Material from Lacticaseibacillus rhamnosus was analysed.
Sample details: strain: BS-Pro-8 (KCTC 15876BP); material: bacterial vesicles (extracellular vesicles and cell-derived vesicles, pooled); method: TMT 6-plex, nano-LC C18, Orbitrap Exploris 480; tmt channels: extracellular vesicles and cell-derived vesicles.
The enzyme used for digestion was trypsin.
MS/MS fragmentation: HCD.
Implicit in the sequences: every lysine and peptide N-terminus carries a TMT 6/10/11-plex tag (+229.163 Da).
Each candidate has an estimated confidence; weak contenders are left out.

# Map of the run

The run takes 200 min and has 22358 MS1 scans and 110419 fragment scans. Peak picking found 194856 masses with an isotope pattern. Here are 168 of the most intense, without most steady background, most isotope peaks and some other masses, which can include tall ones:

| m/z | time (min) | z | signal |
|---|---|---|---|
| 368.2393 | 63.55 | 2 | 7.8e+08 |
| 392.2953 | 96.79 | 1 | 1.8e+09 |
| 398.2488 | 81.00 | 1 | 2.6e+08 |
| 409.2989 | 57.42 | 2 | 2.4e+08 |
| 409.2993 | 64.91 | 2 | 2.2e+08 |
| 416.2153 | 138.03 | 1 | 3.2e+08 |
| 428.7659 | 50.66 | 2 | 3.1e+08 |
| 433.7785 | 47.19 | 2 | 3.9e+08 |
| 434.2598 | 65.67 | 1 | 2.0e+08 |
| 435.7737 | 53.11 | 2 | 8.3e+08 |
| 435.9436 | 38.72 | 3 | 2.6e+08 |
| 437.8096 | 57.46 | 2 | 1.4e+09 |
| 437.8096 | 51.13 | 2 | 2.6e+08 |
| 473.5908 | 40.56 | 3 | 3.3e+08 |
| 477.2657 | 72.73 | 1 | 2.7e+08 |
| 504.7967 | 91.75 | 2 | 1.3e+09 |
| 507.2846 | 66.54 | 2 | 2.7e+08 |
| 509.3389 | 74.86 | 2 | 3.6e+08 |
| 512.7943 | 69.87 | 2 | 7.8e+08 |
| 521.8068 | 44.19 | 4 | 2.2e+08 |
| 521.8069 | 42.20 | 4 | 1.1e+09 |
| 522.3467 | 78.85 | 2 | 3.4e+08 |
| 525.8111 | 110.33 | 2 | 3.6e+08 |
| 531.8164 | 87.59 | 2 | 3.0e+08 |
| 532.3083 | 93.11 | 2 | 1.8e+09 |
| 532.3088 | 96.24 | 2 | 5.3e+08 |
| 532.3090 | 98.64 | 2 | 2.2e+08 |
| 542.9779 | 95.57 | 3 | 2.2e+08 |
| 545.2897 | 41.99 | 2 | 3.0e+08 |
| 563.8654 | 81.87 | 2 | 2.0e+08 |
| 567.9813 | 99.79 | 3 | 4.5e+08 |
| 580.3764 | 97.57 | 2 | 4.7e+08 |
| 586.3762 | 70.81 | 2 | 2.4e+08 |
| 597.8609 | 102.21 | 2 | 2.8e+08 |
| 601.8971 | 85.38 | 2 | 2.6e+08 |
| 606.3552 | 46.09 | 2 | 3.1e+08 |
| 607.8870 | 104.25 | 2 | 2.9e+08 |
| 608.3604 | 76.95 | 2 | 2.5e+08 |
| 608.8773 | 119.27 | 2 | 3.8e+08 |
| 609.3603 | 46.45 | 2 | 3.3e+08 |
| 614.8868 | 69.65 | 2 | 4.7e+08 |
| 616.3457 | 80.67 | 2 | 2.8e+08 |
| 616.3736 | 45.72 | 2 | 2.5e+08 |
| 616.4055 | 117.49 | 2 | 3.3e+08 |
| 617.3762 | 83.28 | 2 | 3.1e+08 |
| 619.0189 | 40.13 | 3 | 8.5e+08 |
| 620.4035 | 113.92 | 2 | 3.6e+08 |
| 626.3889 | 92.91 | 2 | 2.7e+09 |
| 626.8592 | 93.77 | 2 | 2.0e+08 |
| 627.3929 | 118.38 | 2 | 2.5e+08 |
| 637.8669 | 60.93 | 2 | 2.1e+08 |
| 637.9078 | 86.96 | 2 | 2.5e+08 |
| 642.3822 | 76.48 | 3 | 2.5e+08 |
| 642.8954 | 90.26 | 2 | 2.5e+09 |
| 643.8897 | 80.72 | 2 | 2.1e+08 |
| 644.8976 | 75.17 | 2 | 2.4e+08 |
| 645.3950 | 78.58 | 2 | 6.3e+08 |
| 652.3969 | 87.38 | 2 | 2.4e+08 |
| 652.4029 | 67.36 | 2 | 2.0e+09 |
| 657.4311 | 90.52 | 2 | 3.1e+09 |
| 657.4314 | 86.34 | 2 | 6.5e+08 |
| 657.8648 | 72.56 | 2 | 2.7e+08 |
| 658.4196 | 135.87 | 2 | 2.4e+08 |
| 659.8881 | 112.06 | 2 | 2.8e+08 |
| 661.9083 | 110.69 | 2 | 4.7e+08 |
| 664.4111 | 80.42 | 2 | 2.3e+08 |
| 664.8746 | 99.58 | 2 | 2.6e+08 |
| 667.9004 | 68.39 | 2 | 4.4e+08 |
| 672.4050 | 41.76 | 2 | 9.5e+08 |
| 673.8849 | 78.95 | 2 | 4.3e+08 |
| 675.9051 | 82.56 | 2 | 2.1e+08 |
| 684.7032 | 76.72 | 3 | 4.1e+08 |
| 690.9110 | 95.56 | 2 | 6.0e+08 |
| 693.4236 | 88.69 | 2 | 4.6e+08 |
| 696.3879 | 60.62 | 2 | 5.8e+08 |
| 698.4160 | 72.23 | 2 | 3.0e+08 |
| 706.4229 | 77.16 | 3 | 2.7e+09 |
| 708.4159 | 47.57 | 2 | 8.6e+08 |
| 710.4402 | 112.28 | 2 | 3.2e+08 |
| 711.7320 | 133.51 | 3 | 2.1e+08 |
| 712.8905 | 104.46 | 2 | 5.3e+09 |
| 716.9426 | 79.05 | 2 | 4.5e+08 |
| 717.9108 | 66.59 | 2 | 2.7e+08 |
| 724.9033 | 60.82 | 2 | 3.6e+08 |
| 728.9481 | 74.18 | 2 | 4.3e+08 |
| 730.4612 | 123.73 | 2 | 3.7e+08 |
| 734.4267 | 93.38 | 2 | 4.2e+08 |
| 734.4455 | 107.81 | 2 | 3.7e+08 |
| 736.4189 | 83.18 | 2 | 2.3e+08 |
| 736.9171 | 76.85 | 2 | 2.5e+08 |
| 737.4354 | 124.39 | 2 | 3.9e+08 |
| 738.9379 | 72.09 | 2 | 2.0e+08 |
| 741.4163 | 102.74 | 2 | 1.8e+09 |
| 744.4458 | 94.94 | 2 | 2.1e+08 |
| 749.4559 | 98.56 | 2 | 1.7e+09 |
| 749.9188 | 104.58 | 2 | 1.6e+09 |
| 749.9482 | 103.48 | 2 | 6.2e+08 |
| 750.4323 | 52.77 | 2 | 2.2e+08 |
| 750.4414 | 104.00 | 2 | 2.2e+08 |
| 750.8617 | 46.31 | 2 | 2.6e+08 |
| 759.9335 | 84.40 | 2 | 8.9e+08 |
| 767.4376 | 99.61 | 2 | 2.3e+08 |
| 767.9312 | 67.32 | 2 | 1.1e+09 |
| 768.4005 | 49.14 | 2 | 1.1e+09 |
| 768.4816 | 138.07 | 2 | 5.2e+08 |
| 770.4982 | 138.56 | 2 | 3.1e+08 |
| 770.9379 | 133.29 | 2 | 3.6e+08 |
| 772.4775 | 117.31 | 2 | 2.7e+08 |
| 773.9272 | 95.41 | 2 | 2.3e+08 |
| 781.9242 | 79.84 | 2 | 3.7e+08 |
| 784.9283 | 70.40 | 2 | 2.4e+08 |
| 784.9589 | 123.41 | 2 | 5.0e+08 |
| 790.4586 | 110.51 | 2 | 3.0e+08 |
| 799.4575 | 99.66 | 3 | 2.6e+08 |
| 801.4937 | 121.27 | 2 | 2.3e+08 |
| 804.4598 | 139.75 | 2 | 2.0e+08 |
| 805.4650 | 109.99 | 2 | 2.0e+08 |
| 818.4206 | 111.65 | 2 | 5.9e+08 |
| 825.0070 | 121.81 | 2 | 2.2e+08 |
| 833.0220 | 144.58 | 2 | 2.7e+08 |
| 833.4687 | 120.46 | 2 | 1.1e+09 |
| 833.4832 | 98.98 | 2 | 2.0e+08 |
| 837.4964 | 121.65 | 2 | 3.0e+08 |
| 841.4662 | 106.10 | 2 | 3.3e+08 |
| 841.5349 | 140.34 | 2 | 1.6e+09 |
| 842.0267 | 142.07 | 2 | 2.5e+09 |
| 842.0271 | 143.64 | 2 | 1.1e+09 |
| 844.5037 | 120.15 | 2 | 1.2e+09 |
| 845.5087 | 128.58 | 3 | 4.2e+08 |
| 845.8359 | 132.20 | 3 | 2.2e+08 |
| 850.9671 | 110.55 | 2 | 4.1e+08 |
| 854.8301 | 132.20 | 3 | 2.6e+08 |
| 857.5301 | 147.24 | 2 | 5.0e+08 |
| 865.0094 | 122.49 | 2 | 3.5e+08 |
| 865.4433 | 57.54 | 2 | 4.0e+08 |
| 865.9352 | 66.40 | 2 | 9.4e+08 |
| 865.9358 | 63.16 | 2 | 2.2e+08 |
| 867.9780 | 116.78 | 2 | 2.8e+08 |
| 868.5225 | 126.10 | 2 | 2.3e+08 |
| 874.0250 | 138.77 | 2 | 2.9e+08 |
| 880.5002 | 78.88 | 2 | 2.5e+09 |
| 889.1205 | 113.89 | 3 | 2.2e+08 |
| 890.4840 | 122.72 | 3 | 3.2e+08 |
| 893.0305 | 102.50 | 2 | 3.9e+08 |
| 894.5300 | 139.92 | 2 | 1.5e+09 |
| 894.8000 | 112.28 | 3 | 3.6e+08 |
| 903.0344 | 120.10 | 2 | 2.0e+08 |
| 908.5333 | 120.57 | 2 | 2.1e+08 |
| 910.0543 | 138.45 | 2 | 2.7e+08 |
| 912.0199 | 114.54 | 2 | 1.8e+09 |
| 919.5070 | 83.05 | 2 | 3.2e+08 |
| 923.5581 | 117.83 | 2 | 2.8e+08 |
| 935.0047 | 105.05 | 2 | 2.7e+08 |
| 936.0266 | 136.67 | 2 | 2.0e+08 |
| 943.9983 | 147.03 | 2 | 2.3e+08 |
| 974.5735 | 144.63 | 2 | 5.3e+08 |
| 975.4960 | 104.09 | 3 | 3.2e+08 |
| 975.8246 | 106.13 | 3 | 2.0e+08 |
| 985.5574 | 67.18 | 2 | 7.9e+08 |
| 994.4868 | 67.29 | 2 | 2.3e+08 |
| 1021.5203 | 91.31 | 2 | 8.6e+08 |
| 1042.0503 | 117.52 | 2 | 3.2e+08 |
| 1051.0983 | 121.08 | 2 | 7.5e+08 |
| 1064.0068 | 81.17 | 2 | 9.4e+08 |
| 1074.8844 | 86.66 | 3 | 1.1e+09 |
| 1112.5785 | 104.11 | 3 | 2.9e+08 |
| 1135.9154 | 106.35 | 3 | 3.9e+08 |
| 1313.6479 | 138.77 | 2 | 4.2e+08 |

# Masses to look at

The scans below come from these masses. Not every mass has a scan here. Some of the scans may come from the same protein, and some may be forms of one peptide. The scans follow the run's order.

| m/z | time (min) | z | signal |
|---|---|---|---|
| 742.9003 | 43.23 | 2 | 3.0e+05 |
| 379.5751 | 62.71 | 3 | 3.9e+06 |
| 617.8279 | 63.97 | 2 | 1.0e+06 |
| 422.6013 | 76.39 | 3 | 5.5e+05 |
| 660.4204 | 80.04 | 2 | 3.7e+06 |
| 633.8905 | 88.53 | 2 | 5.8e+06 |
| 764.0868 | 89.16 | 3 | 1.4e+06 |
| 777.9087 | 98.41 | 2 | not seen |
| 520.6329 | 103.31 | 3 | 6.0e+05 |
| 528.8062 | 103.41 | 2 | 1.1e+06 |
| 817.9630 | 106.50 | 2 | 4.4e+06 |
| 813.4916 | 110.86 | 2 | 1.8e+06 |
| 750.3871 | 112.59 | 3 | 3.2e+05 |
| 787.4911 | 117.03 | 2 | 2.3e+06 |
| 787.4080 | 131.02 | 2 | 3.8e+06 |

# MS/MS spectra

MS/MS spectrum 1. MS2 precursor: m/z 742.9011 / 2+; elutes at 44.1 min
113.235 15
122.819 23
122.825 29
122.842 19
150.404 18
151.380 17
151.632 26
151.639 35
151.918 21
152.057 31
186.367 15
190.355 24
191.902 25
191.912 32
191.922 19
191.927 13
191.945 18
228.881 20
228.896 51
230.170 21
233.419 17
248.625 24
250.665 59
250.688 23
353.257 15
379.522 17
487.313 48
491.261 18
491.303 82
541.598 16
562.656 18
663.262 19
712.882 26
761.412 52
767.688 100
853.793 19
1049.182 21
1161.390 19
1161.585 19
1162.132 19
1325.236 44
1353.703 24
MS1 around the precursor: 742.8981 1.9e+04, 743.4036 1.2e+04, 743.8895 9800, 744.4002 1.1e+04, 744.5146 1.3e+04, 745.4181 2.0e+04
Likeliest peptide: unidentified

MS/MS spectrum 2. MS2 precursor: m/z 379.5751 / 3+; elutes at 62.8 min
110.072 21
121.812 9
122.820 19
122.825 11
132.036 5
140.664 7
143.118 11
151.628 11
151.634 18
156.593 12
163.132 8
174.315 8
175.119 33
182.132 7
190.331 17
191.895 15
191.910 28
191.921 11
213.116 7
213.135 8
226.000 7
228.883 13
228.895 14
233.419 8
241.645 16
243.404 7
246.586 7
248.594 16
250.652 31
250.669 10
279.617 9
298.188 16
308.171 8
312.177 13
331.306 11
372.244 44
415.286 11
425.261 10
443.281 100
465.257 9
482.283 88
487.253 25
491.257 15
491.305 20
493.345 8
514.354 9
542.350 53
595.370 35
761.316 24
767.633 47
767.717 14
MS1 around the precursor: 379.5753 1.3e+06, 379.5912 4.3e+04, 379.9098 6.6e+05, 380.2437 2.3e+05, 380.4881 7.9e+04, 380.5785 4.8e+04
Likeliest peptide: AAAVLGLHR (confident, 98%)
Protein: HAD family hydrolase (E6L36_08420, A0A508Z801)
Identified fragments:
110.072 → immonium H
156.593 → y2++
175.119 → y1
213.135 → y3++
241.645 → y4++
298.188 → y5++
308.171 → int(GLH)
312.177 → y2
372.244 → b2
415.286 → a3
425.261 → y3
443.281 → b3
465.257 → y4-NH3
482.283 → y4
514.354 → a4
542.350 → b4
595.370 → y5

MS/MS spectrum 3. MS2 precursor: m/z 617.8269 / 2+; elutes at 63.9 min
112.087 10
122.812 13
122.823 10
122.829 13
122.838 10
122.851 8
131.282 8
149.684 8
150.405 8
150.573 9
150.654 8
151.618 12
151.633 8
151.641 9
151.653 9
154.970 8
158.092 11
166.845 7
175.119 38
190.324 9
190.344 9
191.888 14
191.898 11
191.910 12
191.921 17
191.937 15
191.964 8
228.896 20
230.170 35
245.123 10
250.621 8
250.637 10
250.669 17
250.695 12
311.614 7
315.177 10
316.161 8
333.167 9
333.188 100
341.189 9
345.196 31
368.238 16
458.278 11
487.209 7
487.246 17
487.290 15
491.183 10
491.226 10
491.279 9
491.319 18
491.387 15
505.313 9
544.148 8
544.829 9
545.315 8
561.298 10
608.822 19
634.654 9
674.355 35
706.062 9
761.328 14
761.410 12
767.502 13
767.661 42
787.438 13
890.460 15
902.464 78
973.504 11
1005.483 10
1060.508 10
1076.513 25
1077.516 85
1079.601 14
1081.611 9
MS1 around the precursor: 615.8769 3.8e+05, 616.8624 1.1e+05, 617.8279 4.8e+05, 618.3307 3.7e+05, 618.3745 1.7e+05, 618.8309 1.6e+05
Likeliest peptide: DISEIDASR (confident, 99%)
Protein: Cell division protein DivIB (divIB, A0AAX0K240)
Identified fragments:
112.087 → immonium R-NH3
158.092 → y1-NH3
175.119 → y1
230.170 → whole tag
245.123 → y2-NH3
315.177 → y3-H2O
316.161 → y3-NH3
333.188 → y3
345.196 → b1
458.278 → b2
545.315 → b3
561.298 → y5
608.822 → precursor-H2O++
674.355 → b4
787.438 → b5
890.460 → y8
902.464 → b6
973.504 → b7

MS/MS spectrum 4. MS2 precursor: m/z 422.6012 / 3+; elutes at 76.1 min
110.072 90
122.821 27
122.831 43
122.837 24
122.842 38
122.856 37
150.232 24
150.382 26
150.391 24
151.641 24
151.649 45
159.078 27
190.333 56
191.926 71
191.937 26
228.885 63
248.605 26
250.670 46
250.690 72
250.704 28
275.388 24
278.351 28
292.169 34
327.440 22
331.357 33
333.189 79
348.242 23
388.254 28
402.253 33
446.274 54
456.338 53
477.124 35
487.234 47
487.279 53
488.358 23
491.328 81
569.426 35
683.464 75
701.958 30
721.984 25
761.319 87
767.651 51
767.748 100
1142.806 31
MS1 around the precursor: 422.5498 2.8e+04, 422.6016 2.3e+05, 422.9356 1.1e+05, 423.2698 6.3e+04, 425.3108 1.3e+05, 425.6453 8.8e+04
Likeliest peptide: LLLNHISAR (leaning, 70%)
Protein: Ribonuclease Z (rnz, A0A508Z2C3), if the peptide is right
Identified fragments:
110.072 → immonium H
292.169 → y5++
333.189 → y3
402.253 → b5-NH3++
446.274 → y4
456.338 → b2
569.426 → b3
683.464 → b4

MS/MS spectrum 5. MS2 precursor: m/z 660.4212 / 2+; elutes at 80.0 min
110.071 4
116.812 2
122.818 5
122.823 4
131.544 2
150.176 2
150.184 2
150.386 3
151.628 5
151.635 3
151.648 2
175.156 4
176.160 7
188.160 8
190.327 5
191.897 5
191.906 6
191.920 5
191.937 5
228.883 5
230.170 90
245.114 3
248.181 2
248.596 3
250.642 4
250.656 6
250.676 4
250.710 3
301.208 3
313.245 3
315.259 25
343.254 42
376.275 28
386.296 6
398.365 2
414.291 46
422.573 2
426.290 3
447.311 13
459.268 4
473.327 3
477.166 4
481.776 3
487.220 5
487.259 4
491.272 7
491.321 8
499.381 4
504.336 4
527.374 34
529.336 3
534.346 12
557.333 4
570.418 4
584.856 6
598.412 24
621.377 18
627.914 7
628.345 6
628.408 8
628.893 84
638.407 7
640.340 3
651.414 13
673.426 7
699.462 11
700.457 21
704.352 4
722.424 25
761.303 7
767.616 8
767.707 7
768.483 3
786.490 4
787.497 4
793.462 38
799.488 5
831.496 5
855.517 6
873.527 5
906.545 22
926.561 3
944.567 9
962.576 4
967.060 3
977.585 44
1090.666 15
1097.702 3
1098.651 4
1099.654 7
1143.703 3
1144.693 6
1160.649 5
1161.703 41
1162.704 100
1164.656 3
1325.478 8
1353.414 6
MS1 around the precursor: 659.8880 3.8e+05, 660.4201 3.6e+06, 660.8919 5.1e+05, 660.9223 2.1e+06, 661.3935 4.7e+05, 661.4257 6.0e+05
Likeliest peptide: LALATSSAK (confident, 99%)
Protein: HAD family hydrolase (E6L36_08420, A0A508Z801)
Identified fragments:
230.170 → whole tag
315.259 → a1
343.254 → b1
376.275 → y1
386.296 → a2
414.291 → b2
447.311 → y2
499.381 → a3
527.374 → b3
534.346 → y3
570.418 → a4
598.412 → b4
621.377 → y4
651.414 → precursor-H2O++
699.462 → b5
722.424 → y5
768.483 → b6-H2O
786.490 → b6
793.462 → y6
855.517 → b7-H2O
873.527 → b7
906.545 → y7
944.567 → b8
977.585 → y8

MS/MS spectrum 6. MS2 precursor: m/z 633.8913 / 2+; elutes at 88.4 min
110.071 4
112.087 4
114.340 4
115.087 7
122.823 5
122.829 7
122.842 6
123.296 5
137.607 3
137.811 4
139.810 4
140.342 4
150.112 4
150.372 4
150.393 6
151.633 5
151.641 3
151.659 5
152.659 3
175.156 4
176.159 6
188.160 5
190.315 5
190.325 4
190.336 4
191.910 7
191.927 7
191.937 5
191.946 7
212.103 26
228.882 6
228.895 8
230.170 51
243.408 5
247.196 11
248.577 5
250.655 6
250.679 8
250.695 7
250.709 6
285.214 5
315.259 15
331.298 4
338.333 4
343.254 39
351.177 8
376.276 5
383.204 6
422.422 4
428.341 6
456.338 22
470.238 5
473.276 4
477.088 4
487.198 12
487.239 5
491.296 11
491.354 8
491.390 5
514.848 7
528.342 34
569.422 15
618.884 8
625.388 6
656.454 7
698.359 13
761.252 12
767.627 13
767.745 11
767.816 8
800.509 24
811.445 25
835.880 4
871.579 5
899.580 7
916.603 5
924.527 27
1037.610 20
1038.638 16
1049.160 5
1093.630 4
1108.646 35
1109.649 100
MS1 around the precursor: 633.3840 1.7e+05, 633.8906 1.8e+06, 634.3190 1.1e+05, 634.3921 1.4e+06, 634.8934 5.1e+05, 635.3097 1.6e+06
Likeliest peptide: no peptide assigned

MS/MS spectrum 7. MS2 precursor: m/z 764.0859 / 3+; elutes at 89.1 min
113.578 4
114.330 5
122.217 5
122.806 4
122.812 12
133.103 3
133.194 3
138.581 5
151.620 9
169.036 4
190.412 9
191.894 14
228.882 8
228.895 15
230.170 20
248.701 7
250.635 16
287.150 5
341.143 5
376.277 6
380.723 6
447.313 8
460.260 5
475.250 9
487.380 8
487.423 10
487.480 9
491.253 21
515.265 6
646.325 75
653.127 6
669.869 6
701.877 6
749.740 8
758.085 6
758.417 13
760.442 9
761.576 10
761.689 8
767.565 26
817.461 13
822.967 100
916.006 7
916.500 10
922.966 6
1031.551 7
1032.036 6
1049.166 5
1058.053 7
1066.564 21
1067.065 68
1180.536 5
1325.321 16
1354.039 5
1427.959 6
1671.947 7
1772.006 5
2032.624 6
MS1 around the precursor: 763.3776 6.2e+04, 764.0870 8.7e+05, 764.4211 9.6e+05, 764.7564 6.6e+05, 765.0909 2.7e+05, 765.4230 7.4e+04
Likeliest peptide: TEADFRPLVGSAGPSEAK (fairly confident, 90%)
Protein: HAD family hydrolase (E6L36_08420, A0A508Z801)
Identified fragments:
230.170 → whole tag
376.277 → y1
380.723 → y5++
447.313 → y2
460.260 → b2
475.250 → b6++
515.265 → b7-NH3++
646.325 → b4
701.877 → b11++
758.085 → precursor-H2O+++
758.417 → precursor-NH3+++
760.442 → y5
817.461 → y6
822.967 → y14++
916.006 → y16++
916.500 → y16++ isotope

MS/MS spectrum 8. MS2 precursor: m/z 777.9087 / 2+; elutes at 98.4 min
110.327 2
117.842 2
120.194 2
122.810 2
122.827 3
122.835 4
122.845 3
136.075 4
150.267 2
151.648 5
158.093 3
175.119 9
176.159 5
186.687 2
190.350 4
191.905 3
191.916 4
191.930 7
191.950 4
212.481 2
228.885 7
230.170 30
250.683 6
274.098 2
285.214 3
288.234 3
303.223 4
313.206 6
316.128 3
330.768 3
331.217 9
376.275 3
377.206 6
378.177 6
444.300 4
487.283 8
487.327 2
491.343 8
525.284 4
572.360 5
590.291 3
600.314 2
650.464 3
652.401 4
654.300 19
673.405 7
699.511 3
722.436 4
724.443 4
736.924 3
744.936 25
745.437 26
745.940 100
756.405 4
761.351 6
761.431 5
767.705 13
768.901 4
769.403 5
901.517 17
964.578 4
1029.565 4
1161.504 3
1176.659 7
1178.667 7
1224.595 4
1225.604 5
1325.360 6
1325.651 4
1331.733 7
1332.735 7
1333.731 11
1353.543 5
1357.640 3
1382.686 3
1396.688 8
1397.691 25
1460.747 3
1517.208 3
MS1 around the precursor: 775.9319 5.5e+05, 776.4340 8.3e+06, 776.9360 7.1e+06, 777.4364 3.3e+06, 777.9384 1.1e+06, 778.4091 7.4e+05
Likeliest peptide: TLQTLDQMGYR (confident, 99%)
Protein: HAD family hydrolase (E6L36_08420, A0A508Z801)
Identified fragments:
136.075 → immonium Y
158.093 → y1-NH3
175.119 → y1
230.170 → whole tag
303.223 → a1
331.217 → b1
378.177 → y3-NH3
444.300 → b2
572.360 → b3
654.300 → y5
673.405 → b4
768.901 → precursor-H2O++
769.403 → precursor-H2O++ isotope
901.517 → b6
1029.565 → b7
1224.595 → y10
1225.604 → y10 isotope

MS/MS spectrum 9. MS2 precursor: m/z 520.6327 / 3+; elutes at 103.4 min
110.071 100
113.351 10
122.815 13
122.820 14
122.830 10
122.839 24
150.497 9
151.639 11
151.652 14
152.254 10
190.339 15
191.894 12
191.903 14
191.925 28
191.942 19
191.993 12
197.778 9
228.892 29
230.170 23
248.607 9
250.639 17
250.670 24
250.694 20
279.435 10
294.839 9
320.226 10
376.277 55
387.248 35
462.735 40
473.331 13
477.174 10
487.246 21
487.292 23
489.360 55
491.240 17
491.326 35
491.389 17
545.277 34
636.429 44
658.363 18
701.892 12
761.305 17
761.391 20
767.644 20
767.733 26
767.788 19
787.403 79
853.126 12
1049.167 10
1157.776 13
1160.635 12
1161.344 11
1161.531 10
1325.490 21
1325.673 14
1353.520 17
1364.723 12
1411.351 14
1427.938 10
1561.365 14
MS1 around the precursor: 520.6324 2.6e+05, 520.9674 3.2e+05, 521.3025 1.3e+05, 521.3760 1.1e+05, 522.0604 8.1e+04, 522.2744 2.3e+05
Likeliest peptide: AEDLEHFIK (fairly confident, 95%)
Protein: Uncharacterized protein (BWR10_05640, A0A179WE22)
Identified fragments:
110.071 → immonium H
230.170 → whole tag
376.277 → y1
387.248 → y4++
462.735 → b6++
489.360 → y2
545.277 → b3
636.429 → y3
658.363 → b4
787.403 → b5

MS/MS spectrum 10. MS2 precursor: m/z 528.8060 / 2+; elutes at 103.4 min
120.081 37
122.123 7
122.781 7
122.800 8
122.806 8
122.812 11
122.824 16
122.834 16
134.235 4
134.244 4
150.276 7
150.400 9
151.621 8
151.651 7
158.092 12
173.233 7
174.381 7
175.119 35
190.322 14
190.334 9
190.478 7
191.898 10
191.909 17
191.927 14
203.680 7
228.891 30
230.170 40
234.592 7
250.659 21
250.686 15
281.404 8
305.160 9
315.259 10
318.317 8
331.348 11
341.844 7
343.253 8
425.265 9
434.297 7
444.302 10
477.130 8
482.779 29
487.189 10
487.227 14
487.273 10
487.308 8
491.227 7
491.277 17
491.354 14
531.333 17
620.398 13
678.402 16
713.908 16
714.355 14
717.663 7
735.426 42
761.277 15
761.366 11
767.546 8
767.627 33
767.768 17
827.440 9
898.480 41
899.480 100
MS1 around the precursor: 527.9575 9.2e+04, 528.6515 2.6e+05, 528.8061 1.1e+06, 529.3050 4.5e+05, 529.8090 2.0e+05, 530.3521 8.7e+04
Likeliest peptide: ITSFGFR (leaning, 75%)
Protein: Ribonuclease Z (rnz, A0A508Z2C3), if the peptide is right
Identified fragments:
120.081 → immonium F
158.092 → y1-NH3
175.119 → y1
230.170 → whole tag
305.160 → y2-NH3
315.259 → a1
343.253 → b1
444.302 → b2
531.333 → b3
678.402 → b4
714.355 → y6
735.426 → b5

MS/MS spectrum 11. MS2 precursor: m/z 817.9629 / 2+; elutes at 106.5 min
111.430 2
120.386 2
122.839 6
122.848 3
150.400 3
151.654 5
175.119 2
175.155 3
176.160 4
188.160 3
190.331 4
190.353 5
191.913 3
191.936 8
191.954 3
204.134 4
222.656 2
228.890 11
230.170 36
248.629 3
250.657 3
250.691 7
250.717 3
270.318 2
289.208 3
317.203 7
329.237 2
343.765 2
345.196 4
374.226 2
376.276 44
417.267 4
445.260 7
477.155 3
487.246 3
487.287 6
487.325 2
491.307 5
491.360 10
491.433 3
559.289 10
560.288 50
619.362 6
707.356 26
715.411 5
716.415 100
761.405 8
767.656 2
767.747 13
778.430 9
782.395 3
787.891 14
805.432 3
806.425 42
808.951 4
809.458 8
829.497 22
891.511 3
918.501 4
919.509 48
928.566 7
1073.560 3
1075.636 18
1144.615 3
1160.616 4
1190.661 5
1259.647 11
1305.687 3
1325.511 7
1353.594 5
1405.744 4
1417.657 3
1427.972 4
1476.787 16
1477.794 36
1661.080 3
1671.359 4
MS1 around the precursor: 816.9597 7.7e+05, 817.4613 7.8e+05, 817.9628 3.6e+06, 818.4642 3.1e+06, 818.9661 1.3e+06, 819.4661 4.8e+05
Likeliest peptide: SGADFVLPGADK (confident, 99%)
Protein: HAD family hydrolase (E6L36_08420, A0A508Z801)
Identified fragments:
230.170 → whole tag
289.208 → a1
317.203 → b1
374.226 → b2
376.276 → y1
417.267 → a3
445.260 → b3
491.307 → y2
560.288 → b4
619.362 → y4
707.356 → b5
716.415 → y5
778.430 → a6
806.425 → b6
808.951 → precursor-H2O++
809.458 → precursor-H2O++ isotope
829.497 → y6
891.511 → a7
919.509 → b7
928.566 → y7
1075.636 → y8
1144.615 → b10
1190.661 → y9
1259.647 → b11

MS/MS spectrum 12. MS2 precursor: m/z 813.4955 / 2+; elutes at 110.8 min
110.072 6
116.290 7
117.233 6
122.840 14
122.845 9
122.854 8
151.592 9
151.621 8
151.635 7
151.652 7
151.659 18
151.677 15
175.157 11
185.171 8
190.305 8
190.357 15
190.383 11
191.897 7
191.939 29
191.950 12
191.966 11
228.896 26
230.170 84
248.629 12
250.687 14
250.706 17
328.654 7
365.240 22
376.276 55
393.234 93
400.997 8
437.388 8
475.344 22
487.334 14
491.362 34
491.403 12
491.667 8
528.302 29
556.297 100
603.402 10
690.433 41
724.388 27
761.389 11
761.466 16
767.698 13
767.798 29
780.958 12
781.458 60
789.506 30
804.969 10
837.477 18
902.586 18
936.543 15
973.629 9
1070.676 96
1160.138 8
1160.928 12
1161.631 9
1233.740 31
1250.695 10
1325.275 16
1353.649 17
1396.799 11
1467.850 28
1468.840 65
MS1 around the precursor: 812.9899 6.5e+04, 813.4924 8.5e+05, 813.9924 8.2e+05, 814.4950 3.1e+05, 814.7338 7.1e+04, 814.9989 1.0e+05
Likeliest peptide: YYPAIVSQVK (fairly confident, 90%)
Protein: Cell division protein DivIB (divIB, A0AAX0K240)
Identified fragments:
230.170 → whole tag
365.240 → a1
376.276 → y1
393.234 → b1
475.344 → y2
528.302 → a2
556.297 → b2
603.402 → y3
690.433 → y4
724.388 → b4
789.506 → y5
804.969 → precursor-NH3++
837.477 → b5
902.586 → y6
936.543 → b6
973.629 → y7
1070.676 → y8
1233.740 → y9
1250.695 → b9

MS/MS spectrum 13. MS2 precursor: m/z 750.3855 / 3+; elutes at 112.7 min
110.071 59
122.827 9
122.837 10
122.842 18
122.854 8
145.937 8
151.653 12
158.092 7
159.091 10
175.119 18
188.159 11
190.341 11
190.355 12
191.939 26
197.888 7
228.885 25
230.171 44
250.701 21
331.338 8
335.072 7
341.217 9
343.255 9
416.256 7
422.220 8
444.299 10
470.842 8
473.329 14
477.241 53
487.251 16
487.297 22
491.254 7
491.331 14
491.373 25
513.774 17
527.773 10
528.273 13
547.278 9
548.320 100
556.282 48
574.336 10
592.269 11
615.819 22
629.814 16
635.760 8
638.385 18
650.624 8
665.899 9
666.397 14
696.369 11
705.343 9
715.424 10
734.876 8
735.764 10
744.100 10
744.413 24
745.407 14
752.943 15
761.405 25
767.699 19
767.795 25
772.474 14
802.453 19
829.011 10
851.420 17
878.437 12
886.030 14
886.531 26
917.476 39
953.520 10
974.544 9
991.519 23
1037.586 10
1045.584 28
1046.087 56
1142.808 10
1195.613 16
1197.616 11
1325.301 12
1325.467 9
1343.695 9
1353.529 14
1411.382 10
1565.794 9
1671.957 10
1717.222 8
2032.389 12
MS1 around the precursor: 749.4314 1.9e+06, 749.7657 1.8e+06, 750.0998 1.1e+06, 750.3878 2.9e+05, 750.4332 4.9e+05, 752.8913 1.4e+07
Likeliest peptide: GTVSLDDHGFINTDPYLR (leaning, 75%)
Identified fragments:
110.071 → immonium H
158.092 → y1-NH3
175.119 → y1
230.171 → whole tag
487.251 → y8-H2O++
527.773 → b8++
528.273 → b8++ isotope
547.278 → b9-H2O++
548.320 → y4
556.282 → b9++
574.336 → b4
629.814 → b10++
734.876 → b12-NH3++
802.453 → b6
851.420 → b14++
878.437 → y7
917.476 → b7
991.519 → y8
1195.613 → y10

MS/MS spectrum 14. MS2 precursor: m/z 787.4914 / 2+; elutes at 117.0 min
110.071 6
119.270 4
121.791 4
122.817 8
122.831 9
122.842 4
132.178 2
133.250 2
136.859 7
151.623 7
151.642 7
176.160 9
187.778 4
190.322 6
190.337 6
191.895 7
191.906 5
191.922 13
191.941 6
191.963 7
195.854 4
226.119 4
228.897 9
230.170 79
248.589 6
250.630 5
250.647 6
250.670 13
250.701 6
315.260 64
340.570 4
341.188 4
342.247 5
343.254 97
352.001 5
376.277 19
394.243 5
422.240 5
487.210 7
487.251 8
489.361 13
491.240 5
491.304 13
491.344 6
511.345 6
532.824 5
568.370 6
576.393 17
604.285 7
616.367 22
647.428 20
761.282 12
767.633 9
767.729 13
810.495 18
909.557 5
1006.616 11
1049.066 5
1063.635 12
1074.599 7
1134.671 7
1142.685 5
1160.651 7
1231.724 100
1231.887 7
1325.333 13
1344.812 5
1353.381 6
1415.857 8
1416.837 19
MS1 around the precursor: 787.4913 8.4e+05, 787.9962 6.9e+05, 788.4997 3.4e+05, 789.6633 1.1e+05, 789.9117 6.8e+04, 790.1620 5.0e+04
Likeliest peptide: IPAGPVYASLK (confident, 99%)
Protein: Ribonuclease Z (rnz, A0A508Z2C3)
Identified fragments:
226.119 → int(PAG)
230.170 → whole tag
315.260 → a1
343.254 → b1
376.277 → y1
422.240 → int(PAGPV)
489.361 → y2
511.345 → b3
568.370 → b4
576.393 → y3
616.367 → y10++
647.428 → y4
810.495 → y5
909.557 → y6
1006.616 → y7
1063.635 → y8
1134.671 → y9
1231.724 → y10

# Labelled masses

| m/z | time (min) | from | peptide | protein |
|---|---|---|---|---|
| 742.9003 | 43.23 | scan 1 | no label | - |
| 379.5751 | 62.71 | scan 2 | AAAVLGLHR | HAD family hydrolase (A0A508Z801) |
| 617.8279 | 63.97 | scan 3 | DISEIDASR | divIB |
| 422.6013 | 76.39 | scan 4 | LLLNHISAR (uncertain) | rnz, if the peptide is right |
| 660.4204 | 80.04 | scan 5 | LALATSSAK | HAD family hydrolase (A0A508Z801) |
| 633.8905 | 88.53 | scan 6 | no label | - |
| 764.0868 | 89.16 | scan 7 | TEADFRPLVGSAGPSEAK | HAD family hydrolase (A0A508Z801) |
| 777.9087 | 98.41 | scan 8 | TLQTLDQMGYR | HAD family hydrolase (A0A508Z801) |
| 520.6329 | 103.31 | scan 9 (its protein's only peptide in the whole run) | AEDLEHFIK | Uncharacterized protein (A0A179WE22) (rests on one peptide) |
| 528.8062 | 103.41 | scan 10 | ITSFGFR (uncertain) | rnz, if the peptide is right |
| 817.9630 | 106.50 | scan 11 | SGADFVLPGADK | HAD family hydrolase (A0A508Z801) |
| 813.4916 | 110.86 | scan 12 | YYPAIVSQVK | divIB |
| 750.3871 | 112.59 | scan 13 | GTVSLDDHGFINTDPYLR (uncertain) | - |
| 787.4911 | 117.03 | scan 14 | IPAGPVYASLK | rnz |
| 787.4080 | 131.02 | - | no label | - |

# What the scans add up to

- Scans 2, 5, 7, 8 and 11: 5 peptides of HAD family hydrolase (E6L36_08420, A0A508Z801). These scans cover residues 27-53 and 81-112 of its 214 residues.
- Scans 3 and 12: 2 peptides of Cell division protein DivIB (divIB, A0AAX0K240). These scans cover residues 213-221 and 252-261 of its 286 residues.